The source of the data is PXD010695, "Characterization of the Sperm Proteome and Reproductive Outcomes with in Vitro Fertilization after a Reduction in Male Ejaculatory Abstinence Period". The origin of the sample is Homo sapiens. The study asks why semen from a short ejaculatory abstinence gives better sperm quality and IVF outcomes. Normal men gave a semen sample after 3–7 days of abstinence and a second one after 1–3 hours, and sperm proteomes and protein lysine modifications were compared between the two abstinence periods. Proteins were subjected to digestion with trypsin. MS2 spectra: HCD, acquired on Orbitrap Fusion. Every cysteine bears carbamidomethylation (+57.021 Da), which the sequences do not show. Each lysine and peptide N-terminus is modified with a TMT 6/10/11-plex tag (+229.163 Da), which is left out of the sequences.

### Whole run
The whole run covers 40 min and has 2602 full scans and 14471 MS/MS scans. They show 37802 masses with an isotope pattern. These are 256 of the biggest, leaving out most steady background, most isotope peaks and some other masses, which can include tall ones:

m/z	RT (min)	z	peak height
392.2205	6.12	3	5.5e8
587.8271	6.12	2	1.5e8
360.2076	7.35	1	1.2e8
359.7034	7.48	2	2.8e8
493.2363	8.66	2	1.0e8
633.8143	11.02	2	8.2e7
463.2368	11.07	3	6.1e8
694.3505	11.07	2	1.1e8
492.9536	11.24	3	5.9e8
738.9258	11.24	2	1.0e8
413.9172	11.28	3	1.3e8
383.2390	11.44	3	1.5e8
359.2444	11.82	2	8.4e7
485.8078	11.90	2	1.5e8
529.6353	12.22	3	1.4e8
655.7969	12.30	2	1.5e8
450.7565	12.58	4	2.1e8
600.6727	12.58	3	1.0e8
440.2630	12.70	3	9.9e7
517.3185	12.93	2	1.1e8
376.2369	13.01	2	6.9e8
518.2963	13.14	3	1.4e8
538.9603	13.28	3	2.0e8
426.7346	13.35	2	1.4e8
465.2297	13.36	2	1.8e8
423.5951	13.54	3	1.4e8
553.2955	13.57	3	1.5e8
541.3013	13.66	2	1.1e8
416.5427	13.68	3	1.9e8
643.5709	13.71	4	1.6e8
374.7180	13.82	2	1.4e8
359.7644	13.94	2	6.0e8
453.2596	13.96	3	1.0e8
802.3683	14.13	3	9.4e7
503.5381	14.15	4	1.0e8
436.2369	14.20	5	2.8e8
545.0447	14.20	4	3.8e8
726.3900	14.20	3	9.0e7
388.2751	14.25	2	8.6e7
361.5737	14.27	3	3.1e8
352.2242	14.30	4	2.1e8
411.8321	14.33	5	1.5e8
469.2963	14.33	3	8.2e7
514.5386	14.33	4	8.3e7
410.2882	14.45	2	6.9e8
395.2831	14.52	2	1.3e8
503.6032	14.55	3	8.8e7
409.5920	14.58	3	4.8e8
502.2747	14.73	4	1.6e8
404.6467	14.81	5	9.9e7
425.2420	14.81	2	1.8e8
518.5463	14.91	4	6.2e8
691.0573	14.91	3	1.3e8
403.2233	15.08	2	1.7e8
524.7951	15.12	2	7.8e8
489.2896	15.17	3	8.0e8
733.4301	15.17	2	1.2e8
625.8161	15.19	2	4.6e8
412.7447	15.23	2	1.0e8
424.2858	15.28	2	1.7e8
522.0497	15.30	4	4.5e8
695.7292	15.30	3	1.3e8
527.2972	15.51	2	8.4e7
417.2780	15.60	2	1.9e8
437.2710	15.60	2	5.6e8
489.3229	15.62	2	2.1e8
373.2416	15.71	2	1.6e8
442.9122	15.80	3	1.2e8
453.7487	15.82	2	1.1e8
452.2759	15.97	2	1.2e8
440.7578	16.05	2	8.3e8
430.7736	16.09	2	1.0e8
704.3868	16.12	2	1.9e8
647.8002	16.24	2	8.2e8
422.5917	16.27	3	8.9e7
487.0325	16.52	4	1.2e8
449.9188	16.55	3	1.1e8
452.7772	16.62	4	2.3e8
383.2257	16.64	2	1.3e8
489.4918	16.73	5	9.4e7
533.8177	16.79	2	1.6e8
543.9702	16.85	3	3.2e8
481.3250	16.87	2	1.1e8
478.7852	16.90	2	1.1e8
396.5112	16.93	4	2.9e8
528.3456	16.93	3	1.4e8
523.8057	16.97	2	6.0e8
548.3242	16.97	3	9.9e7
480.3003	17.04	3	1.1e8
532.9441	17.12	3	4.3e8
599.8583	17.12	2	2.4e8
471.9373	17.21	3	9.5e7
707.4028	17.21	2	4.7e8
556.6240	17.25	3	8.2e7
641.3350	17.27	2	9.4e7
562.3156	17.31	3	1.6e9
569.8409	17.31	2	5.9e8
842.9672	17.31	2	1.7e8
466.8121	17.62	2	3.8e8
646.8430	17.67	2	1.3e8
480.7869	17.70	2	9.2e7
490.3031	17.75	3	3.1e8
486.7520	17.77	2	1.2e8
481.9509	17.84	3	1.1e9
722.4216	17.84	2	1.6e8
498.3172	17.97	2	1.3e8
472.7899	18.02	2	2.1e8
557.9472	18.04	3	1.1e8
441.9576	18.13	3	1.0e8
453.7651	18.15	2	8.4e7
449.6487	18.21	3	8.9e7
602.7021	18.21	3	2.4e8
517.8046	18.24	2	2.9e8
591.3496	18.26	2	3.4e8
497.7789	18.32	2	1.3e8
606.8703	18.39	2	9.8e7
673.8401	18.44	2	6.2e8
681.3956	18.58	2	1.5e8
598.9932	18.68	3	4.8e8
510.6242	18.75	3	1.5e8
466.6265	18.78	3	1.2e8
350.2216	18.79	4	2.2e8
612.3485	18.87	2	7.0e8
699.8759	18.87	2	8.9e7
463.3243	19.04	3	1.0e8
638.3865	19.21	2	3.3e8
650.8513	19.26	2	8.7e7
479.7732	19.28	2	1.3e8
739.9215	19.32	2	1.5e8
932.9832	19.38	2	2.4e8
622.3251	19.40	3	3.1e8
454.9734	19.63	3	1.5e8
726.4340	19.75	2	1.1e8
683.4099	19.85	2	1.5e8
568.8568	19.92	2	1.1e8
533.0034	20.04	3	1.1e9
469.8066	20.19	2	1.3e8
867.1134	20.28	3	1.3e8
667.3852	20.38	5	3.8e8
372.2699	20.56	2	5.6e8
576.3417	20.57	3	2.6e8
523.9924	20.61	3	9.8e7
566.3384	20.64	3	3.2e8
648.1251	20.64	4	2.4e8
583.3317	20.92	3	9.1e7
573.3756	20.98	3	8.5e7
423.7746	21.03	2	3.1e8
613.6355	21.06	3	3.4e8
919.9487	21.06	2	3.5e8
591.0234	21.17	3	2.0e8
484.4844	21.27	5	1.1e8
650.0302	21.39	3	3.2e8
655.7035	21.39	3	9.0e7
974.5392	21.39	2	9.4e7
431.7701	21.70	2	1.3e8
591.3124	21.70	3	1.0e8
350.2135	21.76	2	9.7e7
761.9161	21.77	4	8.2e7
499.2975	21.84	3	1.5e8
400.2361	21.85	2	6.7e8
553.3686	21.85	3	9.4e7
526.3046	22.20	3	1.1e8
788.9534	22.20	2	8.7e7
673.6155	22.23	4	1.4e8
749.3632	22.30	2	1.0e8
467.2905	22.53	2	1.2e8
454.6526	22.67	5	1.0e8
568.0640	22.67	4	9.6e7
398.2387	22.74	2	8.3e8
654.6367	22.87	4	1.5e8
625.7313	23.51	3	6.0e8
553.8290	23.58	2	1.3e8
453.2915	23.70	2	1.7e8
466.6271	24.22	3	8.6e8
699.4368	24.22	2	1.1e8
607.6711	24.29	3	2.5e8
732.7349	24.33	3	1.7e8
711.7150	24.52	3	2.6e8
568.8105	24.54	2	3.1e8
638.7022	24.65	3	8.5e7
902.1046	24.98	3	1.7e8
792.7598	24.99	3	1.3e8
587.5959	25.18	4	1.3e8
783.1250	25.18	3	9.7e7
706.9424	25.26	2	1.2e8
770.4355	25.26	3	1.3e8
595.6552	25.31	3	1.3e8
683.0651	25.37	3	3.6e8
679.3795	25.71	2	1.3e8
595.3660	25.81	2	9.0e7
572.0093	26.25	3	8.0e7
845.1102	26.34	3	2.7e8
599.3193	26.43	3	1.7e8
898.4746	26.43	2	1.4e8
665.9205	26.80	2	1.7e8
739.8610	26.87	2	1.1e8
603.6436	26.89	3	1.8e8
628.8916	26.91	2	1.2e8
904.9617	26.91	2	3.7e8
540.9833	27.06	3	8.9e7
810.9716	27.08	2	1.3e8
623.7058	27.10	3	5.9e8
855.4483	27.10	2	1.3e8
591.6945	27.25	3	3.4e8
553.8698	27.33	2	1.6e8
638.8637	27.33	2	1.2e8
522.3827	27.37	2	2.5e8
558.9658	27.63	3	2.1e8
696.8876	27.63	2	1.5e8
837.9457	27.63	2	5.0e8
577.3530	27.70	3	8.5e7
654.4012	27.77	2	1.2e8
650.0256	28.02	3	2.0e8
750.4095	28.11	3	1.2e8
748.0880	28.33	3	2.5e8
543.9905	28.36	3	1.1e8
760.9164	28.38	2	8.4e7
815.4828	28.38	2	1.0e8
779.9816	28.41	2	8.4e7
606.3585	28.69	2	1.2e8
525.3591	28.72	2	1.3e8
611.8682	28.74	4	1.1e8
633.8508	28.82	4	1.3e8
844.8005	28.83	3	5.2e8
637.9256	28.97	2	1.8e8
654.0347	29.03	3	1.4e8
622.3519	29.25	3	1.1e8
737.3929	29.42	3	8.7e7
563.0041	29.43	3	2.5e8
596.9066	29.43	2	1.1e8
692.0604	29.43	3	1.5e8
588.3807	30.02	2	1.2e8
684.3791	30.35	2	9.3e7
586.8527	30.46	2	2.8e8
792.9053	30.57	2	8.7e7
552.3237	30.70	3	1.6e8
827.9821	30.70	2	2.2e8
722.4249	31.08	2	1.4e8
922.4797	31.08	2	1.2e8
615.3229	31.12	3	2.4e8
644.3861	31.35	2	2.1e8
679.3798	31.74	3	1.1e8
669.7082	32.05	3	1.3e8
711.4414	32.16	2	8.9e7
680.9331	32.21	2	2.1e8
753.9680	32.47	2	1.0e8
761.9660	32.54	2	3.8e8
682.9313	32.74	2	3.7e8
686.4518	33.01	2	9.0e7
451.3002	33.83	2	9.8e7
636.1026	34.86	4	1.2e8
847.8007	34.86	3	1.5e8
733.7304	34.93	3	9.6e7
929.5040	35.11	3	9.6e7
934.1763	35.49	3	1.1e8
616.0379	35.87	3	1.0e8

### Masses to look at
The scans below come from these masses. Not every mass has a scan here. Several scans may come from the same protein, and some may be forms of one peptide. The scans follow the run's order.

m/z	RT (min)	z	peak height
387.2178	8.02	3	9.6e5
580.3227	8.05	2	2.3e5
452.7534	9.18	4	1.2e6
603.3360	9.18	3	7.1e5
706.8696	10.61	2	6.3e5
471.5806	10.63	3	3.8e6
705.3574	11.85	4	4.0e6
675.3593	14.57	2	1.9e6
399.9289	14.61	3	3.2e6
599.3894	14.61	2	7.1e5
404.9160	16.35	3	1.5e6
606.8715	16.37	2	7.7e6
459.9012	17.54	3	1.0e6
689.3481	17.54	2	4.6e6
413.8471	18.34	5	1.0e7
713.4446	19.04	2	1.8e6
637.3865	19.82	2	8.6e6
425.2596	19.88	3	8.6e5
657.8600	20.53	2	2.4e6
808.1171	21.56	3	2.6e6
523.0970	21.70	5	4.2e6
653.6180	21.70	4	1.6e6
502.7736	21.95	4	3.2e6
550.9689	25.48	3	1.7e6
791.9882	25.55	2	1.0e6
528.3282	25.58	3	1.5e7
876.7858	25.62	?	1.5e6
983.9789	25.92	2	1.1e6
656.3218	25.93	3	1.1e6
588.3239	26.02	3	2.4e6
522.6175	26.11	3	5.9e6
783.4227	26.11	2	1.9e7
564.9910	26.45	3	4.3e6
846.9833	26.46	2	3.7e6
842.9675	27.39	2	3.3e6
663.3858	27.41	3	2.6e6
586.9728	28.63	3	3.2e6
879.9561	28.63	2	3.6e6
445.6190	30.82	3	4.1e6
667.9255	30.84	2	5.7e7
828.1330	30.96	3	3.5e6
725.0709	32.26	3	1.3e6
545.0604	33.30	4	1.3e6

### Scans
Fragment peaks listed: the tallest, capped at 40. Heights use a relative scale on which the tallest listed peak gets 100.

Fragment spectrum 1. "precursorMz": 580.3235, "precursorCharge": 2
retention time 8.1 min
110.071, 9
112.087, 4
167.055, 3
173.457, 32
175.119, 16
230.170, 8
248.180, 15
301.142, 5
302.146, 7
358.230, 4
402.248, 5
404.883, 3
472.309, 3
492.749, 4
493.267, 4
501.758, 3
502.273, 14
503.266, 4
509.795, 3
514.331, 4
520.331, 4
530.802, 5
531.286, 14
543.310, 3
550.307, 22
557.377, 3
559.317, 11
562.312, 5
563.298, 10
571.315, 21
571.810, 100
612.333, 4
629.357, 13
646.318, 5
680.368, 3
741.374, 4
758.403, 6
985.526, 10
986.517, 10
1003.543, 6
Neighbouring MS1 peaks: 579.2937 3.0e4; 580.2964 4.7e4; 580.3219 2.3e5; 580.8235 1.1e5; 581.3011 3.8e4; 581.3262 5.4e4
Shortlist:
#1 QRDELNR (confidence 95%)
Fragment matches: p-17^2 = 571.810; p-18^2 = 571.315; y1 = 175.119; y4 = 531.286; b3 = 629.357; b6 = 985.526; intact tag = 230.170; b4 = 758.403; y3 = 402.248; y5 = 646.318; b2 = 514.331; b4-17 = 741.374; b1 = 358.230; b6^2 = 493.267; imm R-17 = 112.087; b3-17 = 612.333

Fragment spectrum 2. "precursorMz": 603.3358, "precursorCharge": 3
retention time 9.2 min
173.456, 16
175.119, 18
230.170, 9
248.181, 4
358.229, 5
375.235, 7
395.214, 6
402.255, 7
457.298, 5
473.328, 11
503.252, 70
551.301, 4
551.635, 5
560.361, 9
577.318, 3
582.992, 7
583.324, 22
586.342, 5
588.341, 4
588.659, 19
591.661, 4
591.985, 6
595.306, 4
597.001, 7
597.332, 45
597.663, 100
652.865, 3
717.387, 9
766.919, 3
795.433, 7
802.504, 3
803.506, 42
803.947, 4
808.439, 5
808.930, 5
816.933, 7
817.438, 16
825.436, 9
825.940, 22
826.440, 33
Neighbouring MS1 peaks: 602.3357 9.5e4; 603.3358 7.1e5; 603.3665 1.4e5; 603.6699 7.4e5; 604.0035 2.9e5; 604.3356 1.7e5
Shortlist:
#1 KTDSEREEVTR (confidence 99%)
Fragment matches: p-17^3 = 597.663; y8^2 = 503.252; p-18^3 = 597.332; b3 = 803.506; y1 = 175.119; b10^2 = 817.438; intact tag = 230.170; b8^2 = 717.387; y3 = 375.235; b3^2 = 402.255; y6^2 = 395.214; b10-18^2 = 808.439; b10-17^2 = 808.930; b6^2 = 588.341; b9^2 = 766.919; b7^2 = 652.865

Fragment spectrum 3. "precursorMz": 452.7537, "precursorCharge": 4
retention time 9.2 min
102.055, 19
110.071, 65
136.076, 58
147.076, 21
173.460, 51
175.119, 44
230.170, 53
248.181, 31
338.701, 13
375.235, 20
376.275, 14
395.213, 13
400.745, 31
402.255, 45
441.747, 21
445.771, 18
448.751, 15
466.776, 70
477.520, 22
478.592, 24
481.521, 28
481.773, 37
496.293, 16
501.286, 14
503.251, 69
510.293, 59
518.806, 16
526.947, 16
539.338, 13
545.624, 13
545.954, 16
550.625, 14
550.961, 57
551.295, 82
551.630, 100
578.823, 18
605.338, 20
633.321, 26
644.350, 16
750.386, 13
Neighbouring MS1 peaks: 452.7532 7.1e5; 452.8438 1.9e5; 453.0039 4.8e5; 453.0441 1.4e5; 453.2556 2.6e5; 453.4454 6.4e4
Same neutral mass as scan 2, at another charge and at about the same time. The peaks in common include that scan's b3^2, y1, y3, y6^2 and y8^2.
Shortlist:
#1 KTDSEREEVTR (confidence 99%)
Fragment matches: y8^2 = 503.251; b5^2 = 510.293; intact tag = 230.170; b3^2 = 402.255; y1 = 175.119; y5 = 633.321; b8^3 = 478.592; y3 = 375.235; imm E = 102.055; b4^2 = 445.771; b7-17^2 = 644.350; b5-18^2 = 501.286; y6^2 = 395.213

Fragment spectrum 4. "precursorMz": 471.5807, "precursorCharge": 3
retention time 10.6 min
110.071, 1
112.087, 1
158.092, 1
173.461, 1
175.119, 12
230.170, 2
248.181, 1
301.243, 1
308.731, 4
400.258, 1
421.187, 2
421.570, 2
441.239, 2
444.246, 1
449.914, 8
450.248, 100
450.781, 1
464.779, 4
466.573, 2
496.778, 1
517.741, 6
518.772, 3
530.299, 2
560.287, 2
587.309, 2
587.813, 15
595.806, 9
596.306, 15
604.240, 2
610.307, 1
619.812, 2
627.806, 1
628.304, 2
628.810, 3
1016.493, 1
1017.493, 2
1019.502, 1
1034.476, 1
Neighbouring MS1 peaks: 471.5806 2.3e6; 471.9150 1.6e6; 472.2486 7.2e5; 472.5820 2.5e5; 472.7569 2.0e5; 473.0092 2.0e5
Shortlist:
#1 M[+15.9949]KEEMDR (confidence 90%)
Fragment matches: p-64^3 = 450.248; y1 = 175.119; y6^2 = 518.772; intact tag = 230.170; b6^2 = 619.812; y3 = 421.187; y6-17 = 1019.502; b4^2 = 496.778; imm R-17 = 112.087; y1-17 = 158.092

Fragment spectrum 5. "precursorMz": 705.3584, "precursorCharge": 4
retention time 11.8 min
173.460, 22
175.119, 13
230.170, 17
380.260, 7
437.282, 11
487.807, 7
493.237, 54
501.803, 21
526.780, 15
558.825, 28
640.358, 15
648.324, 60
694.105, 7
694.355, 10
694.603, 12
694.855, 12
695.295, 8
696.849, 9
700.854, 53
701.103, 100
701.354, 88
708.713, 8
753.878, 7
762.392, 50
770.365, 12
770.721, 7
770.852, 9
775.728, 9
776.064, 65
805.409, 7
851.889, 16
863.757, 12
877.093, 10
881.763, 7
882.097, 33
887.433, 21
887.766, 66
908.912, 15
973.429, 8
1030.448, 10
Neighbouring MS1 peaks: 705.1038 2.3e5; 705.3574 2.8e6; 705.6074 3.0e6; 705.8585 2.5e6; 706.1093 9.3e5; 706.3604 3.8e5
Shortlist: no peptide assigned

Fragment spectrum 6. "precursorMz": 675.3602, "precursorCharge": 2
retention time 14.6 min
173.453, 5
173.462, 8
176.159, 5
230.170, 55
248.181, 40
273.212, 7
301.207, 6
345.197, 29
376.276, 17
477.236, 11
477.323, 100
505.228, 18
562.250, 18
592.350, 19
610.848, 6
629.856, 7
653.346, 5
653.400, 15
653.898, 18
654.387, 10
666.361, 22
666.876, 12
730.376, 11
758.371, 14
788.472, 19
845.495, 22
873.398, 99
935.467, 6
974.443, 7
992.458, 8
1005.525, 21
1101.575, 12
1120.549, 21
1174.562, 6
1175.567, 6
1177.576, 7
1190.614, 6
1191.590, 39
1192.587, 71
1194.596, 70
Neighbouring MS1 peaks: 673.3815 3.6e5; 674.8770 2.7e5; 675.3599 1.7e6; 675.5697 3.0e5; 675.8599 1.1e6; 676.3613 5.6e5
Shortlist:
#1 DCGPVDTK (confidence 99%)
Fragment matches: y2 = 477.323; b6 = 873.398; intact tag = 230.170; b1 = 345.197; p-18^2 = 666.361; y6 = 845.495; y7 = 1005.525; y5 = 788.472; y3 = 592.350; b2 = 505.228; b3 = 562.250; y1 = 376.276; b5 = 758.371; a2 = 477.236; a5 = 730.376; b7 = 974.443

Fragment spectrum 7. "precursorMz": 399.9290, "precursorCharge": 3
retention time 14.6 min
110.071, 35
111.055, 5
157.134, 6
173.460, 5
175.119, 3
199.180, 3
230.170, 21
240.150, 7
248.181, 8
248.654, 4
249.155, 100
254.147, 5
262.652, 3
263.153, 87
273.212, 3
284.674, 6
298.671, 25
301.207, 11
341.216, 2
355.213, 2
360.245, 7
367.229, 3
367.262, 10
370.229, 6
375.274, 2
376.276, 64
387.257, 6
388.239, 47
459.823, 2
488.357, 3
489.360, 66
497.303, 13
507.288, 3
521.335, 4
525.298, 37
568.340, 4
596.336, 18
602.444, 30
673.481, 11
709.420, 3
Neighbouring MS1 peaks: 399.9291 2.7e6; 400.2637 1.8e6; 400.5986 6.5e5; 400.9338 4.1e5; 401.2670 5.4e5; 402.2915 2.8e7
Shortlist:
#1 ASHALIK (confidence 99%)
Fragment matches: b3^2 = 263.153; y2 = 489.360; y1 = 376.276; b2 = 388.239; b3 = 525.298; imm H = 110.071; y3 = 602.444; b4^2 = 298.671; intact tag = 230.170; b4 = 596.336; a3 = 497.303; b1 = 301.207; y4 = 673.481; a2 = 360.245; b2-18 = 370.229; b3-18^2 = 254.147; a4 = 568.340; b5 = 709.420; b3-18 = 507.288; a1 = 273.212; b5^2 = 355.213

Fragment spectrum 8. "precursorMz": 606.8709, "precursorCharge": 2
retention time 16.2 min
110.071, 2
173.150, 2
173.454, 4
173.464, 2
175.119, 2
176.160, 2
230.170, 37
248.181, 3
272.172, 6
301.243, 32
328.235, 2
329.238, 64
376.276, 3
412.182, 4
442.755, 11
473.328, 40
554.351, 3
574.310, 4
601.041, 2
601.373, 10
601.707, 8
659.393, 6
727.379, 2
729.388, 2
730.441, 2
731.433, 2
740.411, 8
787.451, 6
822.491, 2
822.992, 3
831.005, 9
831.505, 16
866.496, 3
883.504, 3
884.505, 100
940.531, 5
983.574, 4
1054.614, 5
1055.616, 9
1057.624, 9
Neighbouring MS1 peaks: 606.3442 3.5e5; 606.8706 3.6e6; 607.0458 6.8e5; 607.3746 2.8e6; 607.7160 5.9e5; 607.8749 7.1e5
Shortlist:
#1 VPGAGEPK (confidence 99%)
Fragment matches: y7 = 884.505; b1 = 329.238; y2 = 473.328; intact tag = 230.170; a1 = 301.243; y7^2 = 442.755; b6 = 740.411; y4 = 659.393; y6 = 787.451; int(PGAGE) = 412.182; y1 = 376.276; b4 = 554.351; y7-18 = 866.496

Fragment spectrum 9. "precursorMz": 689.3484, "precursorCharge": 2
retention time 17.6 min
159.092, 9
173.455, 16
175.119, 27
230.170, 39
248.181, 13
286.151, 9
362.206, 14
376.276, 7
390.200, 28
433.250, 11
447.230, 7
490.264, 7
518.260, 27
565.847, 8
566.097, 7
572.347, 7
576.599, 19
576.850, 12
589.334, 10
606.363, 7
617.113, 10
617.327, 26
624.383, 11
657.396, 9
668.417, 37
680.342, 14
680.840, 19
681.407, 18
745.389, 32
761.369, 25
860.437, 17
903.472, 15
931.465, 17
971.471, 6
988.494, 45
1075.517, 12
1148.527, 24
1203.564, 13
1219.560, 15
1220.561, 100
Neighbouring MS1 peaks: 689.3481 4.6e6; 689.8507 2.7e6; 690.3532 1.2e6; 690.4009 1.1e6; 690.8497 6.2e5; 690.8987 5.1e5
Shortlist:
#1 CQVAGWGSQR (confidence 99%)
Fragment matches: b7 = 988.494; intact tag = 230.170; b5 = 745.389; b1 = 390.200; y1 = 175.119; b2 = 518.260; b3 = 617.327; y7 = 761.369; p-17^2 = 680.840; y8 = 860.437; b6 = 931.465; a6 = 903.472; p-18^2 = 680.342; a1 = 362.206; b8 = 1075.517; a3 = 589.334; y2-17 = 286.151; imm W = 159.092; y4 = 447.230; a2 = 490.264

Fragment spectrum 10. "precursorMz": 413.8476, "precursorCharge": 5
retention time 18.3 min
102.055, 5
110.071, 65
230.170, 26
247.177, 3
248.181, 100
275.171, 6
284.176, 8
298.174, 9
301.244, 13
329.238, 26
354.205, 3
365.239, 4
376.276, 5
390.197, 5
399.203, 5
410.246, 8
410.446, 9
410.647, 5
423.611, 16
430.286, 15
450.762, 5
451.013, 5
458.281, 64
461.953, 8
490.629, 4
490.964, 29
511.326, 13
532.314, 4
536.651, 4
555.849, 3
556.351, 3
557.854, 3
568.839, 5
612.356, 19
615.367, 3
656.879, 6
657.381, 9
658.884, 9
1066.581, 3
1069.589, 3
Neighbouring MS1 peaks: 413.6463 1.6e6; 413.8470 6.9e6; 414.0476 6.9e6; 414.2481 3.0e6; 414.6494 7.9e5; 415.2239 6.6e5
Shortlist: unidentified

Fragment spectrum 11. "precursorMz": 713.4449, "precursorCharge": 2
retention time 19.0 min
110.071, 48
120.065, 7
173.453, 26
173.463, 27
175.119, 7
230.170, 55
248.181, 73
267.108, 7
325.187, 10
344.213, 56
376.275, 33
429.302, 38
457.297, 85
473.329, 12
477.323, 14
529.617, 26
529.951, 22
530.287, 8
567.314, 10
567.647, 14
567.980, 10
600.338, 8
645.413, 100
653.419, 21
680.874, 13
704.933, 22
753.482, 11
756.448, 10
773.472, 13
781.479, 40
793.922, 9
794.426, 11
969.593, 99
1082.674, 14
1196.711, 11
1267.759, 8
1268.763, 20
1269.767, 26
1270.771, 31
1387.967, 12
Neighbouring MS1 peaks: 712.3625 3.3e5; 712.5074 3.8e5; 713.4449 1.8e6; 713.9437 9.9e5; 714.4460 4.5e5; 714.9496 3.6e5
Shortlist:
#1 NLPVQPATK (confidence 99%)
Fragment matches: y4 = 645.413; y7 = 969.593; b2 = 457.297; b1 = 344.213; intact tag = 230.170; b5 = 781.479; a2 = 429.302; y1 = 376.275; p-17^2 = 704.933; b4 = 653.419; y8 = 1082.674; y2 = 477.323; y5 = 773.472; a5 = 753.482; y5-17 = 756.448; int(PVQ) = 325.187

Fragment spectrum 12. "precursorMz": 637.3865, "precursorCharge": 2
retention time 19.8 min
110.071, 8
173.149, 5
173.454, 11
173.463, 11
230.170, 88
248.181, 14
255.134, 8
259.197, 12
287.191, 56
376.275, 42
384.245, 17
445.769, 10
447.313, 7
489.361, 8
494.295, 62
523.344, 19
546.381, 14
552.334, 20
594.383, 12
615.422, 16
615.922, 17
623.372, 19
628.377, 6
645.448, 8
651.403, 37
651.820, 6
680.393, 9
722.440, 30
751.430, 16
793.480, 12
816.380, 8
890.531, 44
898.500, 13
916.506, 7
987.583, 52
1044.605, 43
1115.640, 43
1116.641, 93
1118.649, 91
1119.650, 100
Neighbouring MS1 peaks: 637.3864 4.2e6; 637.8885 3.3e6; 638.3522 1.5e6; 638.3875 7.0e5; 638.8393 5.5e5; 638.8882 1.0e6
Shortlist:
#1 GPPAAGAFK (confidence 99%)
Fragment matches: intact tag = 230.170; y8^2 = 494.295; b1 = 287.191; y8 = 987.583; y7 = 890.531; y1 = 376.275; y4 = 651.403; y5 = 722.440; b4 = 552.334; y2 = 523.344; b5 = 623.372; b2 = 384.245; b7 = 751.430; b8 = 898.500; y6 = 793.480; y3 = 594.383; a1 = 259.197; y7^2 = 445.769; b6 = 680.393; p-18^2 = 628.377

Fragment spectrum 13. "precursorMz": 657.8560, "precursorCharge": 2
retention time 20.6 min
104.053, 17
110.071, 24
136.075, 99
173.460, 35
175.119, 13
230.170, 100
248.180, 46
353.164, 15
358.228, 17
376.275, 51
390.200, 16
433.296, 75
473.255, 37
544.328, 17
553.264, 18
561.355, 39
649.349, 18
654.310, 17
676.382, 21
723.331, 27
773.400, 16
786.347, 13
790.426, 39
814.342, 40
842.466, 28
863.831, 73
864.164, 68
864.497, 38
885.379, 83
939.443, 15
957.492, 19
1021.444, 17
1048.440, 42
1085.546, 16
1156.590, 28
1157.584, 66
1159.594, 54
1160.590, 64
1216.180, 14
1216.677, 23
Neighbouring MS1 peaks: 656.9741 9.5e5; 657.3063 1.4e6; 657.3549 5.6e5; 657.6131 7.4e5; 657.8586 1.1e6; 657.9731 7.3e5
Shortlist:
#1 QDTSFMK (confidence 90%)
Fragment matches: intact tag = 230.170; y1 = 376.275; b2 = 473.255; y5 = 842.466; y6 = 957.492; p-17^2 = 649.349; imm M = 104.053; b1 = 358.228; b6 = 939.443

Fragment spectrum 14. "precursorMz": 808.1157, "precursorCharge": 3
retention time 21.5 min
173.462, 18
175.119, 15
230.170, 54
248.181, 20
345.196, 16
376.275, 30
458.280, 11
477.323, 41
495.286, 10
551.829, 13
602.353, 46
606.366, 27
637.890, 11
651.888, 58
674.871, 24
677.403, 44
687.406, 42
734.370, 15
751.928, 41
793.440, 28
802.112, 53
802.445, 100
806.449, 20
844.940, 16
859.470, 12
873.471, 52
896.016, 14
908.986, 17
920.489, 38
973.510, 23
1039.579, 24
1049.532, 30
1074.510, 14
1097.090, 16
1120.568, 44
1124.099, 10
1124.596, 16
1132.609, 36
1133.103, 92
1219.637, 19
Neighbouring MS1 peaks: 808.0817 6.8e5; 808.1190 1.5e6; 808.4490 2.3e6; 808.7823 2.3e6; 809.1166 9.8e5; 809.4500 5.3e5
Shortlist:
#1 DTGEKLTVAENEAETK (confidence 99%)
Fragment matches: p-17^3 = 802.445; b8^2 = 651.888; intact tag = 230.170; p-18^3 = 802.112; b12^2 = 873.471; b7^2 = 602.353; y4 = 677.403; y8 = 1120.568; b9^2 = 687.406; y2 = 477.323; b10^2 = 751.928; y6 = 920.489; y1 = 376.275; y7 = 1049.532; y3 = 606.366; y15^2 = 1039.579; b14^2 = 973.510; y5 = 806.449; y9 = 1219.637; b13^2 = 908.986; b1 = 345.196; y12^2 = 896.016; b6^2 = 551.829; b5^2 = 495.286

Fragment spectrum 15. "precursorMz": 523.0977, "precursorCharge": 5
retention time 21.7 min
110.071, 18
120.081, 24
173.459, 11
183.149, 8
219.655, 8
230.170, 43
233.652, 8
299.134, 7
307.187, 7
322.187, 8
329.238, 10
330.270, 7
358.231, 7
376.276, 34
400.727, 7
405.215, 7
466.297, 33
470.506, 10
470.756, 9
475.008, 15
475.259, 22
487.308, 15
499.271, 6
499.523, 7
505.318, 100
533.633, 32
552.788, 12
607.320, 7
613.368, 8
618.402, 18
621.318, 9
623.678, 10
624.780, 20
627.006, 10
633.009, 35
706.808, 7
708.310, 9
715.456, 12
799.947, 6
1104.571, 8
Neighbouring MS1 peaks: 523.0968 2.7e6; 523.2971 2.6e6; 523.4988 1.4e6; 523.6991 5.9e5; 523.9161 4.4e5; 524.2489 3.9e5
Shortlist:
#1 VHFFTQDHKPSNPLEK (confidence 99%)
Fragment matches: y2 = 505.318; intact tag = 230.170; b12^3 = 633.009; y1 = 376.276; b2 = 466.297; b9^3 = 533.633; imm F = 120.081; imm H = 110.071; y3 = 618.402; y2-18 = 487.308; b7^2 = 552.788; y4 = 715.456; b1 = 329.238; b8^2 = 621.318; b2^2 = 233.652; b7 = 1104.571; b3 = 613.368; y4^2 = 358.231; b3^2 = 307.187; int(PSN) = 299.134; b9^2 = 799.947

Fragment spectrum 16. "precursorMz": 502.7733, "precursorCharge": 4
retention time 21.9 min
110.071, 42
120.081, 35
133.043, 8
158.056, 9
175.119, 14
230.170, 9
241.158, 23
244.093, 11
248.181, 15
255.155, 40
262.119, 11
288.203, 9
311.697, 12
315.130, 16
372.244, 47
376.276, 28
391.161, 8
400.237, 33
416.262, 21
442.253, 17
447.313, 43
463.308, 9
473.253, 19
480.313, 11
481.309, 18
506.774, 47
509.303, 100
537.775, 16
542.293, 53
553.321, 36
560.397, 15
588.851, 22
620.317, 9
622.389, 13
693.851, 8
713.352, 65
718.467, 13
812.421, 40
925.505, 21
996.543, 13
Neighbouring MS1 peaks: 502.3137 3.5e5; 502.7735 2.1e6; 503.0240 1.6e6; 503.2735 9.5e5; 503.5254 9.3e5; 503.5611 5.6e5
Shortlist:
#1 AAHIFNEALVCHQIR (confidence 99%)
Fragment matches: b3 = 509.303; y5 = 713.352; b8^2 = 542.293; b7^2 = 506.774; b2 = 372.244; imm H = 110.071; b3^2 = 255.155; y6 = 812.421; y4 = 553.321; imm F = 120.081; y7 = 925.505; y3 = 416.262; a3 = 481.309; b6^2 = 442.253; int(NEA) = 315.130; y1 = 175.119; y8 = 996.543; b4 = 622.389; b4^2 = 311.697; int(NE) = 244.093; int(FN) = 262.119; intact tag = 230.170; y2 = 288.203; y10^2 = 620.317; y11^2 = 693.851; int(FNE) = 391.161; imm C(cam) = 133.043

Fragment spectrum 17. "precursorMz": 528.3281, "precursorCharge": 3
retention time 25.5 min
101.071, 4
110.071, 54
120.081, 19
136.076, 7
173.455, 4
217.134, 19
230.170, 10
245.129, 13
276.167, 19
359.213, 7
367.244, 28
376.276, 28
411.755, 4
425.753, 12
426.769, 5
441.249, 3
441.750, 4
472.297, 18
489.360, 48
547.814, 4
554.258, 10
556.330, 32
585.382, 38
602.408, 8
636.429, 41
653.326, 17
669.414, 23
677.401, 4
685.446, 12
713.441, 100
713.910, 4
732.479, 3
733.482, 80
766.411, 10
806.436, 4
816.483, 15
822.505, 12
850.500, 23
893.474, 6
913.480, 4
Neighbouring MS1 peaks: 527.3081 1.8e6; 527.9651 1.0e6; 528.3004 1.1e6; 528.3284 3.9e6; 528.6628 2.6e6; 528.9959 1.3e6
Shortlist:
#1 ELLQHPFLK (confidence 99%)
Fragment matches: b4 = 713.441; y4 = 733.482; imm H = 110.071; y2 = 489.360; y3 = 636.429; b3 = 585.382; y1 = 376.276; y4^2 = 367.244; b5 = 850.500; int(PF-28) = 217.134; imm F = 120.081; b2 = 472.297; int(PF) = 245.129; a5 = 822.505; b5^2 = 425.753; a4 = 685.446; intact tag = 230.170; b1 = 359.213; imm Q = 101.071; b7^2 = 547.814

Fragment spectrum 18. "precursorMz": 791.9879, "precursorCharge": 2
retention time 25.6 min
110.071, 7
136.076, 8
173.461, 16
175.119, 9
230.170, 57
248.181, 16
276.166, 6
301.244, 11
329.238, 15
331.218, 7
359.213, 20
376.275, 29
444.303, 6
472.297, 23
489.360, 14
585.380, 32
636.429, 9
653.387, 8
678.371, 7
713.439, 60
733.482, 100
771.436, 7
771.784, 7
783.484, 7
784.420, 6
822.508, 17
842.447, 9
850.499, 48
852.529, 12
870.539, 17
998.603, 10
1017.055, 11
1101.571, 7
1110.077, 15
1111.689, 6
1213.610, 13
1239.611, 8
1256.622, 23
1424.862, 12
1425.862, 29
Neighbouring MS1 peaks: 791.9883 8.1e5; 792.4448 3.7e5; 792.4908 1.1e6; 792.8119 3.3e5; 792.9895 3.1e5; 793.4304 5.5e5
The same neutral mass as scan 17, in a different charge state and at about the same time. The peaks in common include that scan's b2, b3, b4, b5, y1, y2, y3 and y4.
Shortlist:
#1 ELLQHPFLK (confidence 99%)
Fragment matches: y4 = 733.482; b4 = 713.439; intact tag = 230.170; b5 = 850.499; b3 = 585.380; y1 = 376.275; b2 = 472.297; b1 = 359.213; y5 = 870.539; a5 = 822.508; y2 = 489.360; y6 = 998.603; y3 = 636.429; imm H = 110.071; a1 = 331.218; y7 = 1111.689; a2 = 444.303

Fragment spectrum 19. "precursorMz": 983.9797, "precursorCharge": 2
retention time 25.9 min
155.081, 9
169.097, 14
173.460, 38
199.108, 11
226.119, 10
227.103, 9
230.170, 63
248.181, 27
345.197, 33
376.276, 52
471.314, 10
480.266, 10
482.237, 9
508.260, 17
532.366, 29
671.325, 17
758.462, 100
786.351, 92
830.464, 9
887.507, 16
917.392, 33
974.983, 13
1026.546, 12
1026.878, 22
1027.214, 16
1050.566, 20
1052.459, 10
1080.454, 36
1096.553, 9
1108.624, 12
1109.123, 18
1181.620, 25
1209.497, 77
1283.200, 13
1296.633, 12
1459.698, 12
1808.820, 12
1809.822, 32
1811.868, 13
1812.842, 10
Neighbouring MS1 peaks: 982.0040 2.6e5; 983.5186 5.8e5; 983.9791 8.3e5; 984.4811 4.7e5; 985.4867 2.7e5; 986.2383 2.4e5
Shortlist:
#1 DYYDMYEPEGVK (confidence 99%)
Fragment matches: y5 = 758.462; b4 = 786.351; b7 = 1209.497; intact tag = 230.170; y1 = 376.276; b6 = 1080.454; b1 = 345.197; b5 = 917.392; y3 = 532.366; y7 = 1050.566; b3 = 671.325; b2 = 508.260; y6 = 887.507; p-18^2 = 974.983; y10 = 1459.698; y9 = 1296.633; int(EP-28) = 199.108; a6 = 1052.459; a2 = 480.266; int(EP) = 227.103

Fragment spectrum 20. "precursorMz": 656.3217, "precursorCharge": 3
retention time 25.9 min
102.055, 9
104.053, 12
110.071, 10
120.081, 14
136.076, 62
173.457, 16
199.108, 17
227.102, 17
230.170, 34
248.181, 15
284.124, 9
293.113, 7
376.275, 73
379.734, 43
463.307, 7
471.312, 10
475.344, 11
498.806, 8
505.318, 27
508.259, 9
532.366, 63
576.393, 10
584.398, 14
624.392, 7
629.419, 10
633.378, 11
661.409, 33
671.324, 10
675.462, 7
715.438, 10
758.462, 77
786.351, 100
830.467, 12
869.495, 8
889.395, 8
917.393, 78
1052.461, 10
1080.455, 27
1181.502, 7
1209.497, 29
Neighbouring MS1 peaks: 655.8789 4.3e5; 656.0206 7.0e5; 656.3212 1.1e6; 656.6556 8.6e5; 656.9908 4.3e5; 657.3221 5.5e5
Same neutral mass as scan 19, in a different charge state and at about the same time. Shared peaks include scan 19's b3, b4, b5, b6, b7, y1, y3 and y5.
Shortlist:
#1 DYYDMYEPEGVK (confidence 99%)
Fragment matches: b4 = 786.351; b5 = 917.393; y5 = 758.462; y1 = 376.275; y3 = 532.366; imm Y = 136.076; y5^2 = 379.734; intact tag = 230.170; y4 = 661.409; b7 = 1209.497; b6 = 1080.455; int(EP-28) = 199.108; int(EP) = 227.102; imm M = 104.053; y2 = 475.344; b3 = 671.324; a6 = 1052.461; int(PEG) = 284.124; imm E = 102.055; b2 = 508.259; y6-18 = 869.495; a5 = 889.395; a7 = 1181.502; int(YE) = 293.113

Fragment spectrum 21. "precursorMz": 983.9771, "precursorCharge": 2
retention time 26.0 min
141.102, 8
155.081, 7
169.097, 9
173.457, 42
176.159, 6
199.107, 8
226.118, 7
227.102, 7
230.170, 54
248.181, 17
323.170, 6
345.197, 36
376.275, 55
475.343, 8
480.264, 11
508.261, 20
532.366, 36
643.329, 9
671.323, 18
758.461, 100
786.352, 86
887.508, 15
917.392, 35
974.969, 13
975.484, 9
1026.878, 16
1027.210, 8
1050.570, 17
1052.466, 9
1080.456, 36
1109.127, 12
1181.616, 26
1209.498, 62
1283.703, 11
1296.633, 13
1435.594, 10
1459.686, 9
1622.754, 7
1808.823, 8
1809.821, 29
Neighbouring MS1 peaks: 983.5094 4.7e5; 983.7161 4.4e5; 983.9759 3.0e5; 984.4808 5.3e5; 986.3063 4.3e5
Same neutral mass as scan 20, at another charge and at about the same time. Recurring here: that scan's b4, b5, b6, b7, y1, y2, y3 and y5.
Shortlist:
#1 DYYDMYEPEGVK (confidence 99%)
Fragment matches: y5 = 758.461; b4 = 786.352; b7 = 1209.498; y1 = 376.275; intact tag = 230.170; b1 = 345.197; y3 = 532.366; b6 = 1080.456; b5 = 917.392; y8 = 1181.616; b2 = 508.261; b3 = 671.323; y7 = 1050.570; y6 = 887.508; y9 = 1296.633; p-18^2 = 974.969; a2 = 480.264; b9 = 1435.594; a3 = 643.329; y10 = 1459.686; a6 = 1052.466; y2 = 475.343; int(EP-28) = 199.107; int(EP) = 227.102; y11 = 1622.754

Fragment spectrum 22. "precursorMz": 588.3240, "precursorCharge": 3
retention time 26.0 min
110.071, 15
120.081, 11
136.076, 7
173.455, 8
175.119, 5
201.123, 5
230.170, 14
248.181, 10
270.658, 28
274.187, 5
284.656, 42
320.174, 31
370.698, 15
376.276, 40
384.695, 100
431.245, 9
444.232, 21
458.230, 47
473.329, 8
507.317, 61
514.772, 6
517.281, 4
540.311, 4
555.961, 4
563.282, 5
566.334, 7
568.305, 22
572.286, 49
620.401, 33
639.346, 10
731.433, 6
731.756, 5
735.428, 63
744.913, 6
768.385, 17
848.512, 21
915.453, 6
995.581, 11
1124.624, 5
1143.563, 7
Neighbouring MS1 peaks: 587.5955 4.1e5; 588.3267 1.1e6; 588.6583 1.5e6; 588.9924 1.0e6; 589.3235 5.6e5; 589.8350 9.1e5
Shortlist:
#1 NSHAEFLDIMK (confidence 99%)
Fragment matches: b5^2 = 384.695; y4 = 735.428; y2 = 507.317; b8^2 = 572.286; b6^2 = 458.230; b3^2 = 284.656; y1 = 376.276; y3 = 620.401; b4^2 = 320.174; b3 = 568.305; y5 = 848.512; b5 = 768.385; imm H = 110.071; intact tag = 230.170; imm F = 120.081; y6 = 995.581; b4 = 639.346; b2 = 431.245; b8 = 1143.563; b7^2 = 514.772; b6 = 915.453; y7 = 1124.624; b8-18^2 = 563.282; a3 = 540.311

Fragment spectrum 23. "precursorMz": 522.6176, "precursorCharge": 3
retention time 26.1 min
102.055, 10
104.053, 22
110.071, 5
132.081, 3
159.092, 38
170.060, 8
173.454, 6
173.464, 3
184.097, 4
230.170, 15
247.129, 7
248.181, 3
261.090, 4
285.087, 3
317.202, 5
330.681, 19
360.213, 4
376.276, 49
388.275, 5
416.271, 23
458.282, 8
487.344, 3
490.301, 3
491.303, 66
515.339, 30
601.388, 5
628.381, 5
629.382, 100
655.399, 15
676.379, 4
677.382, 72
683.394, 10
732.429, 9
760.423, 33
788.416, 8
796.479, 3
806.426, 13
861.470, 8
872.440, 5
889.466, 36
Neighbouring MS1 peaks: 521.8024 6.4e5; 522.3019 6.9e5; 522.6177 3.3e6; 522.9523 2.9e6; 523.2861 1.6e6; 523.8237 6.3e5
Shortlist:
#1 SVVNMEWDK (confidence 99%)
Fragment matches: b4 = 629.382; y3 = 677.382; y2 = 491.303; y1 = 376.276; imm W = 159.092; b6 = 889.466; b5 = 760.423; b3 = 515.339; b2 = 416.271; imm M = 104.053; y3-17^2 = 330.681; intact tag = 230.170; y4 = 806.426; imm E = 102.055; a5 = 732.429; a6 = 861.470; y4-18 = 788.416; b1 = 317.202; b6-17 = 872.440; a2 = 388.275; a4 = 601.388; int(ME) = 261.090; a3 = 487.344

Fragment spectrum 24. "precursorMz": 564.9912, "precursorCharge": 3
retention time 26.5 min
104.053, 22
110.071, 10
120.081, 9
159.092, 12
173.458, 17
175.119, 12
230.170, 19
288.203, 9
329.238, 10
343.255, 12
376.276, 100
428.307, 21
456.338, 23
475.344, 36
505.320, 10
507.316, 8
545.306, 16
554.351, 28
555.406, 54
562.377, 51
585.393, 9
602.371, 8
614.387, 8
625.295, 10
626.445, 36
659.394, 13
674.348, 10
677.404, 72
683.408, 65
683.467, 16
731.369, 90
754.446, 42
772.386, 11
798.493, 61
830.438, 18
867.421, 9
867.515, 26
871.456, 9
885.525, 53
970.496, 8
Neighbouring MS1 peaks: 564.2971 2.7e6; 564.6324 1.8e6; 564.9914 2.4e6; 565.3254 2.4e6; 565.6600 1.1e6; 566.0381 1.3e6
Shortlist:
#1 ILVAGDSMDSVK (confidence 99%)
Fragment matches: y1 = 376.276; y4 = 677.404; b6 = 798.493; b3 = 555.406; b7 = 885.525; y3 = 562.377; y2 = 475.344; b4 = 626.445; b7-18 = 867.515; b2 = 456.338; imm M = 104.053; intact tag = 230.170; b5 = 683.467; y4-18 = 659.394; b1 = 343.255

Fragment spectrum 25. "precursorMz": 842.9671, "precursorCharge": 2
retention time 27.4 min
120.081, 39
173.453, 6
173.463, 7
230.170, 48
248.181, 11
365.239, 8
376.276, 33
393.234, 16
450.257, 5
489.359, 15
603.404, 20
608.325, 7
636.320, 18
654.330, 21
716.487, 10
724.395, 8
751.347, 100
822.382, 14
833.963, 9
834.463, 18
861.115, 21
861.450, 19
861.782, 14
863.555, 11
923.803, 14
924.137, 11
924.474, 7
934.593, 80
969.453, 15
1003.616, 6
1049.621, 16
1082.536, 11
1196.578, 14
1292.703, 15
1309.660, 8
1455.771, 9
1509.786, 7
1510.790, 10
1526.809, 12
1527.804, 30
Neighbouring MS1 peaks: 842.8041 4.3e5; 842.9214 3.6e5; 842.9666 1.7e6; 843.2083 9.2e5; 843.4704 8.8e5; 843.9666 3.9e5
Shortlist:
#1 YGGEN[+0.9840]AFINIK (confidence 99%)
Fragment matches: b5 = 751.347; y6 = 934.593; intact tag = 230.170; imm F = 120.081; y1 = 376.276; y3 = 603.404; p-17^2 = 834.463; b4 = 636.320; y7 = 1049.621; b1 = 393.234; y10 = 1292.703; b7 = 969.453; y2 = 489.359; b9 = 1196.578; b6 = 822.382; y5 = 863.555; b8 = 1082.536; y4 = 716.487; p-18^2 = 833.963; b10 = 1309.660; a1 = 365.239; a4 = 608.325; b2 = 450.257

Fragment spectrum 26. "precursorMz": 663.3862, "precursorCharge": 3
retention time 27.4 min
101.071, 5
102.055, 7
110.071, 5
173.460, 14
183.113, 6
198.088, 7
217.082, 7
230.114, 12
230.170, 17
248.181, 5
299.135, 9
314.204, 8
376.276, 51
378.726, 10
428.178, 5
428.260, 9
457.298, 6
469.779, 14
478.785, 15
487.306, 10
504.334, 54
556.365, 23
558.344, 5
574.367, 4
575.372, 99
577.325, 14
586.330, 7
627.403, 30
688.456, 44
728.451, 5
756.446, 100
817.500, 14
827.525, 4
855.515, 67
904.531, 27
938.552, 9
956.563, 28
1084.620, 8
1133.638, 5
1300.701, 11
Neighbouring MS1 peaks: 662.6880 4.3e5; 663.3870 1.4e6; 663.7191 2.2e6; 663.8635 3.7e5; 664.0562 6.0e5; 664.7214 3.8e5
Shortlist:
#1 LNVAEVTQSEIAQK (confidence 99%)
Fragment matches: b5 = 756.446; y3 = 575.372; b6 = 855.515; y2 = 504.334; y1 = 376.276; y4 = 688.456; b4 = 627.403; b7 = 956.563; y6 = 904.531; b3 = 556.365; intact tag = 230.170; y5 = 817.500; int(TQ) = 230.114; b10 = 1300.701; y2-17 = 487.306; b7-18 = 938.552; b8 = 1084.620; int(SE) = 217.082; imm E = 102.055; b2 = 457.298; a5 = 728.451; y3-17 = 558.344; imm Q = 101.071; y8 = 1133.638; a6 = 827.525

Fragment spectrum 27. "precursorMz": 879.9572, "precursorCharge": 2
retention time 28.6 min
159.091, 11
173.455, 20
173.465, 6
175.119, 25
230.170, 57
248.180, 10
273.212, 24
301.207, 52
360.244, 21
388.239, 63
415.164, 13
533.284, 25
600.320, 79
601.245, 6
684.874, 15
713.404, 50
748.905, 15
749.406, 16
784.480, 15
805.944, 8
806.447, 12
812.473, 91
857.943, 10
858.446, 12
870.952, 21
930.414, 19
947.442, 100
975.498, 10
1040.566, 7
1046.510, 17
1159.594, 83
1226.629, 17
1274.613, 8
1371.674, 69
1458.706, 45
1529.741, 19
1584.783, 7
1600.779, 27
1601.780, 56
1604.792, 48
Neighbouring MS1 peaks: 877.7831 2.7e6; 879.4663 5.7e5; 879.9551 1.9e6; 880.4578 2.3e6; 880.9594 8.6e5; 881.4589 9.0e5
Shortlist:
#1 ASPDLVPMGEWTAR (confidence 99%)
Fragment matches: y8 = 947.442; b6 = 812.473; y10 = 1159.594; b4 = 600.320; y12 = 1371.674; b2 = 388.239; intact tag = 230.170; b1 = 301.207; b5 = 713.404; y13 = 1458.706; y1 = 175.119; y4 = 533.284; a1 = 273.212; p-18^2 = 870.952; a2 = 360.244; y8-17 = 930.414; y9 = 1046.510; b10 = 1226.629; a6 = 784.480; int(PMGE) = 415.164; imm W = 159.091; y11 = 1274.613; b8 = 1040.566; b13 = 1584.783; int(PMGEW) = 601.245

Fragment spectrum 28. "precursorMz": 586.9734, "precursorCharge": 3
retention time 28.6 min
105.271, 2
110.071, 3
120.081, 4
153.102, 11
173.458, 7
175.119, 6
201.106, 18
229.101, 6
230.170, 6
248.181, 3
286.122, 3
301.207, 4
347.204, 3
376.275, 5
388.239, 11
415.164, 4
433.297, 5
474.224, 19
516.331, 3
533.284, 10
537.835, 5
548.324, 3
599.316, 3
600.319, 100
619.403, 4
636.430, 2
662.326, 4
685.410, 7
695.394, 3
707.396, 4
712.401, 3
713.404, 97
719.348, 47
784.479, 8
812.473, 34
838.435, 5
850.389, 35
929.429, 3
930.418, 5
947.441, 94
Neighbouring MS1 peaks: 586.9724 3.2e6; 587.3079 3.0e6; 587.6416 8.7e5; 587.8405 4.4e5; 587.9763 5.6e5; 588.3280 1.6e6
The same neutral mass as scan 27, at another charge and at about the same time. Recurring here: scan 27's b1, b2, b4, b5, b6, y1, y4 and y8.
Shortlist:
#1 ASPDLVPMGEWTAR (confidence 99%)
Fragment matches: b4 = 600.319; b5 = 713.404; y8 = 947.441; y6 = 719.348; y7 = 850.389; b6 = 812.473; y8^2 = 474.224; int(PM-28) = 201.106; b2 = 388.239; y4 = 533.284; a6 = 784.479; a5 = 685.410; y1 = 175.119; intact tag = 230.170; int(PM) = 229.101; y8-17 = 930.418; b1 = 301.207; int(PMGE) = 415.164; y5 = 662.326; b5-18 = 695.394; y8-18 = 929.429; int(PMG) = 286.122; y3 = 347.204

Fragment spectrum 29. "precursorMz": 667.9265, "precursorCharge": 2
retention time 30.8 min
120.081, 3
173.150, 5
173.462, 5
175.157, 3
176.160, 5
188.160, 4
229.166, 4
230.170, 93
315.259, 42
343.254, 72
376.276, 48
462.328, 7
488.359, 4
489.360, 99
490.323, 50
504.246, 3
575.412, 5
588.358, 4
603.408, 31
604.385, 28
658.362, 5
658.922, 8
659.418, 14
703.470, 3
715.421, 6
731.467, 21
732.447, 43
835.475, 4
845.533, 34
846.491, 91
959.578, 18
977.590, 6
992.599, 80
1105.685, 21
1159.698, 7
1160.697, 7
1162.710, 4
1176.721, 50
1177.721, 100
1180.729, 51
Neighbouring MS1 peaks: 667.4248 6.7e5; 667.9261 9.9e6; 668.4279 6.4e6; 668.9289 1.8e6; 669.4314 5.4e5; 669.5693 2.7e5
Shortlist:
#1 IFLQDIK (confidence 99%)
Fragment matches: y2 = 489.360; intact tag = 230.170; b5 = 846.491; y6 = 992.599; b1 = 343.254; b2 = 490.323; y1 = 376.276; y4 = 732.447; a1 = 315.259; y5 = 845.533; b3 = 603.408; y3 = 604.385; b4 = 731.467; b6 = 959.578; p-17^2 = 659.418; p-18^2 = 658.922; a2 = 462.328; y4-17 = 715.421; a3 = 575.412; a4 = 703.470; int(FLQD) = 504.246; imm F = 120.081

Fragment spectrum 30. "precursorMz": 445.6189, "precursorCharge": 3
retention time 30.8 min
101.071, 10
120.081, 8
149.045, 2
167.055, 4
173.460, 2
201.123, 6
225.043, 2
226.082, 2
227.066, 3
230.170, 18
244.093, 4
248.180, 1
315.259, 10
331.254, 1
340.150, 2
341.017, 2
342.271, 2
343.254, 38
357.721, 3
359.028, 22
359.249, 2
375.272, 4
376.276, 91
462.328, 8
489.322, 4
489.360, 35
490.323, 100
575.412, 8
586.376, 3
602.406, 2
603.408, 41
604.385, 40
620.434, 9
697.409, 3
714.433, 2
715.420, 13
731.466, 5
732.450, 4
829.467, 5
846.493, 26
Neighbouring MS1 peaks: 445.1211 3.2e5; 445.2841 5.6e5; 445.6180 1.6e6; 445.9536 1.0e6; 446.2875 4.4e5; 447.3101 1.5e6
Same neutral mass as scan 29, in a different charge state and at about the same time. Shared peaks include scan 29's b2, b3, b4, b5, y1, y2, y3 and y4.
Shortlist:
#1 IFLQDIK (confidence 99%)
Fragment matches: b2 = 490.323; y1 = 376.276; b3 = 603.408; y3 = 604.385; b1 = 343.254; y2 = 489.360; b5 = 846.493; intact tag = 230.170; y4-17 = 715.420; imm Q = 101.071; a1 = 315.259; imm F = 120.081; a2 = 462.328; a3 = 575.412; b5-17 = 829.467; b4 = 731.466; y4 = 732.450; int(QD) = 244.093; y4-18^2 = 357.721; y3-18 = 586.376; y1-17 = 359.249; b4-17 = 714.433

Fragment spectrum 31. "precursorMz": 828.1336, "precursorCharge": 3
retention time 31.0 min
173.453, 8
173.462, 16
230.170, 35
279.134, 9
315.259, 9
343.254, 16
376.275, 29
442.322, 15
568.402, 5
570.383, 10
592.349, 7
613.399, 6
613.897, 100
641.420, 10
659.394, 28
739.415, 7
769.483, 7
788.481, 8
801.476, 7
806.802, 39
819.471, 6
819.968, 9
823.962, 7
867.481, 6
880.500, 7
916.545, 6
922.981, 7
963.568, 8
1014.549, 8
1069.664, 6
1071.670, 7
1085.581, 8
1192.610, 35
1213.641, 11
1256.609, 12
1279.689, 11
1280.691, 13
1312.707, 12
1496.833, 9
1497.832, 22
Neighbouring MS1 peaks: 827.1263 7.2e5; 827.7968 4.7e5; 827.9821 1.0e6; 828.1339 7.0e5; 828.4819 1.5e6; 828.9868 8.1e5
Shortlist:
#1 M[+15.9949]FEIVFEDPKIPGEK (confidence 60%)
#2 something unlisted (confidence 40%)
Fragment matches: y7^2 = 613.897; p-64^3 = 806.802; b8-64 = 1192.610; intact tag = 230.170; y1 = 376.275; y4 = 659.394; b8 = 1256.609; b5-64 = 801.476; int(PKI) = 568.402
Further peaks fit a co-eluting peptide: LVQAFQFTDK/2 at m/z 827.98, with b2 = 442.322; b3 = 570.383; y3 = 592.349; b4 = 641.420; y4 = 739.415; b5 = 788.481; y5 = 867.481; b6 = 916.545; y6 = 1014.549; y7 = 1085.581; y8 = 1213.641; b9 = 1279.689; y9 = 1312.707

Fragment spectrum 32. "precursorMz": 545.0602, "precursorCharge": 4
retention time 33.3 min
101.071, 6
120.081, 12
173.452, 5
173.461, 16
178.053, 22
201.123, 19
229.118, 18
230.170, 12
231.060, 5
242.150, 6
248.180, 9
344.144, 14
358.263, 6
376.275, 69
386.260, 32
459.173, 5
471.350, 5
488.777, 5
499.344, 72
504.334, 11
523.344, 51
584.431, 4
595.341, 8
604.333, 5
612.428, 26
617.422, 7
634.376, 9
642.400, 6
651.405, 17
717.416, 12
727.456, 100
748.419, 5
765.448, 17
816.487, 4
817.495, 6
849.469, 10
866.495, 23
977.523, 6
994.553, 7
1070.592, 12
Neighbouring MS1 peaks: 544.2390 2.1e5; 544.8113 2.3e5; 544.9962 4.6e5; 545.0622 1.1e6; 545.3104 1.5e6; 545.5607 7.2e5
Shortlist:
#1 GVLLDIDDLQTNQFK (confidence 99%)
Fragment matches: b5 = 727.456; b3 = 499.344; y1 = 376.275; y2 = 523.344; b2 = 386.260; b4 = 612.428; y5 = 866.495; int(LD-28) = 201.123; int(LD) = 229.118; y3 = 651.405; y4 = 765.448; int(DID) = 344.144; imm F = 120.081; intact tag = 230.170; b8 = 1070.592; y5-17 = 849.469; y3-17 = 634.376; y6 = 994.553; imm Q = 101.071; a2 = 358.263; int(LQ) = 242.150; y6-17 = 977.523; y6-18^2 = 488.777; y4-17 = 748.419; a3 = 471.350; int(DIDD) = 459.173; int(DD) = 231.060; a4 = 584.431

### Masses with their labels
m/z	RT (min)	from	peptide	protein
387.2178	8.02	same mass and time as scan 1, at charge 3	QRDELNR	PAFAH1B1
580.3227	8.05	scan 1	QRDELNR	PAFAH1B1
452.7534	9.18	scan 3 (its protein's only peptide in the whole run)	KTDSEREEVTR	ERICH3 (rests on one peptide)
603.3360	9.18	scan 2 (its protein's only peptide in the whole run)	KTDSEREEVTR	ERICH3 (rests on one peptide)
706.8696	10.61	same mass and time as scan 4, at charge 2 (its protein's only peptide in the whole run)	M[+15.9949]KEEMDR	TSG101 (rests on one peptide)
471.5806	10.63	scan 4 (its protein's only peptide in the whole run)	M[+15.9949]KEEMDR	TSG101 (rests on one peptide)
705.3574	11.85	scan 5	unassigned	-
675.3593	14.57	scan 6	DCGPVDTK	CTSF
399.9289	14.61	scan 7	ASHALIK	MYO1B
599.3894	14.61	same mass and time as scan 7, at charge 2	ASHALIK	MYO1B
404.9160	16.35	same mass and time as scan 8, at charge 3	VPGAGEPK	CTSF
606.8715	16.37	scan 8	VPGAGEPK	CTSF
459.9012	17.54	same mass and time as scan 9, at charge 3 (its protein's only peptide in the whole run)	CQVAGWGSQR	AZU1 (rests on one peptide)
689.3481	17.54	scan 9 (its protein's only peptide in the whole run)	CQVAGWGSQR	AZU1 (rests on one peptide)
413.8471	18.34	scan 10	unassigned	-
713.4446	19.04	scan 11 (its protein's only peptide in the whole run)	NLPVQPATK	ADAD1 (rests on one peptide)
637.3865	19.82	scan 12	GPPAAGAFK	PACRG
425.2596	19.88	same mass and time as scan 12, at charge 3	GPPAAGAFK	PACRG
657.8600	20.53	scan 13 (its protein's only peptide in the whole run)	QDTSFMK	EFR3A (rests on one peptide)
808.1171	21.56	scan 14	DTGEKLTVAENEAETK	EPRS1
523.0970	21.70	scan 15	VHFFTQDHKPSNPLEK	PPM1A
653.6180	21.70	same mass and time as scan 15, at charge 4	VHFFTQDHKPSNPLEK	PPM1A
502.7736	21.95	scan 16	AAHIFNEALVCHQIR	MYO1B
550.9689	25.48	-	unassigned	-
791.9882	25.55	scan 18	ELLQHPFLK	PAK2 (or a close relative)
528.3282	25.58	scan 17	ELLQHPFLK	PAK2 (or a close relative)
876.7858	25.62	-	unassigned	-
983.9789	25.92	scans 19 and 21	DYYDMYEPEGVK	SLC26A3
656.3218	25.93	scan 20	DYYDMYEPEGVK	SLC26A3
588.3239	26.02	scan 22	NSHAEFLDIMK	TATDN1
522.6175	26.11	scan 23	SVVNMEWDK	EPRS1
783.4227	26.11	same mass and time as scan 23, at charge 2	SVVNMEWDK	EPRS1
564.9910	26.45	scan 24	ILVAGDSMDSVK	AP2A1
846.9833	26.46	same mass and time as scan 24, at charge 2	ILVAGDSMDSVK	AP2A1
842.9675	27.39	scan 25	YGGEN[+0.9840]AFINIK	PACRG
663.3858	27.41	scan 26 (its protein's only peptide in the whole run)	LNVAEVTQSEIAQK	PARVA (rests on one peptide)
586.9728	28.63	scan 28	ASPDLVPMGEWTAR	AP2A1
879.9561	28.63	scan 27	ASPDLVPMGEWTAR	AP2A1
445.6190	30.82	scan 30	IFLQDIK	FTH1
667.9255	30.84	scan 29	IFLQDIK	FTH1
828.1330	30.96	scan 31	M[+15.9949]FEIVFEDPKIPGEK (uncertain)	EPRS1, if the peptide is right
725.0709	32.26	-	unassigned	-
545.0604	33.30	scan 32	GVLLDIDDLQTNQFK	IQGAP2

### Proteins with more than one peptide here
- Scans 6 and 8: 2 peptides of Cathepsin F (CTSF, Q9UBX1). These scans cover residues 123-138 of its 484 residues.
- Scans 7 and 16: 2 peptides of Unconventional myosin-Ib (MYO1B, O43795). These scans cover residues 545-551 and 603-617 of its 1136 residues.
- Scans 12 and 25: 2 peptides of Parkin coregulated gene protein (PACRG, Q96M98). These scans cover residues 55-63 and 274-284 of its 296 residues.
- Scans 14 and 23: 2 peptides of Bifunctional glutamate/proline--tRNA ligase (EPRS1, P07814). These scans cover residues 483-491 and 1385-1400 of its 1512 residues. Scan 31 may belong here too.
- Scans 24, 27 and 28: 2 peptides of AP-2 complex subunit alpha-1 (AP2A1, O95782). These scans cover residues 154-165 and 178-191 of its 977 residues.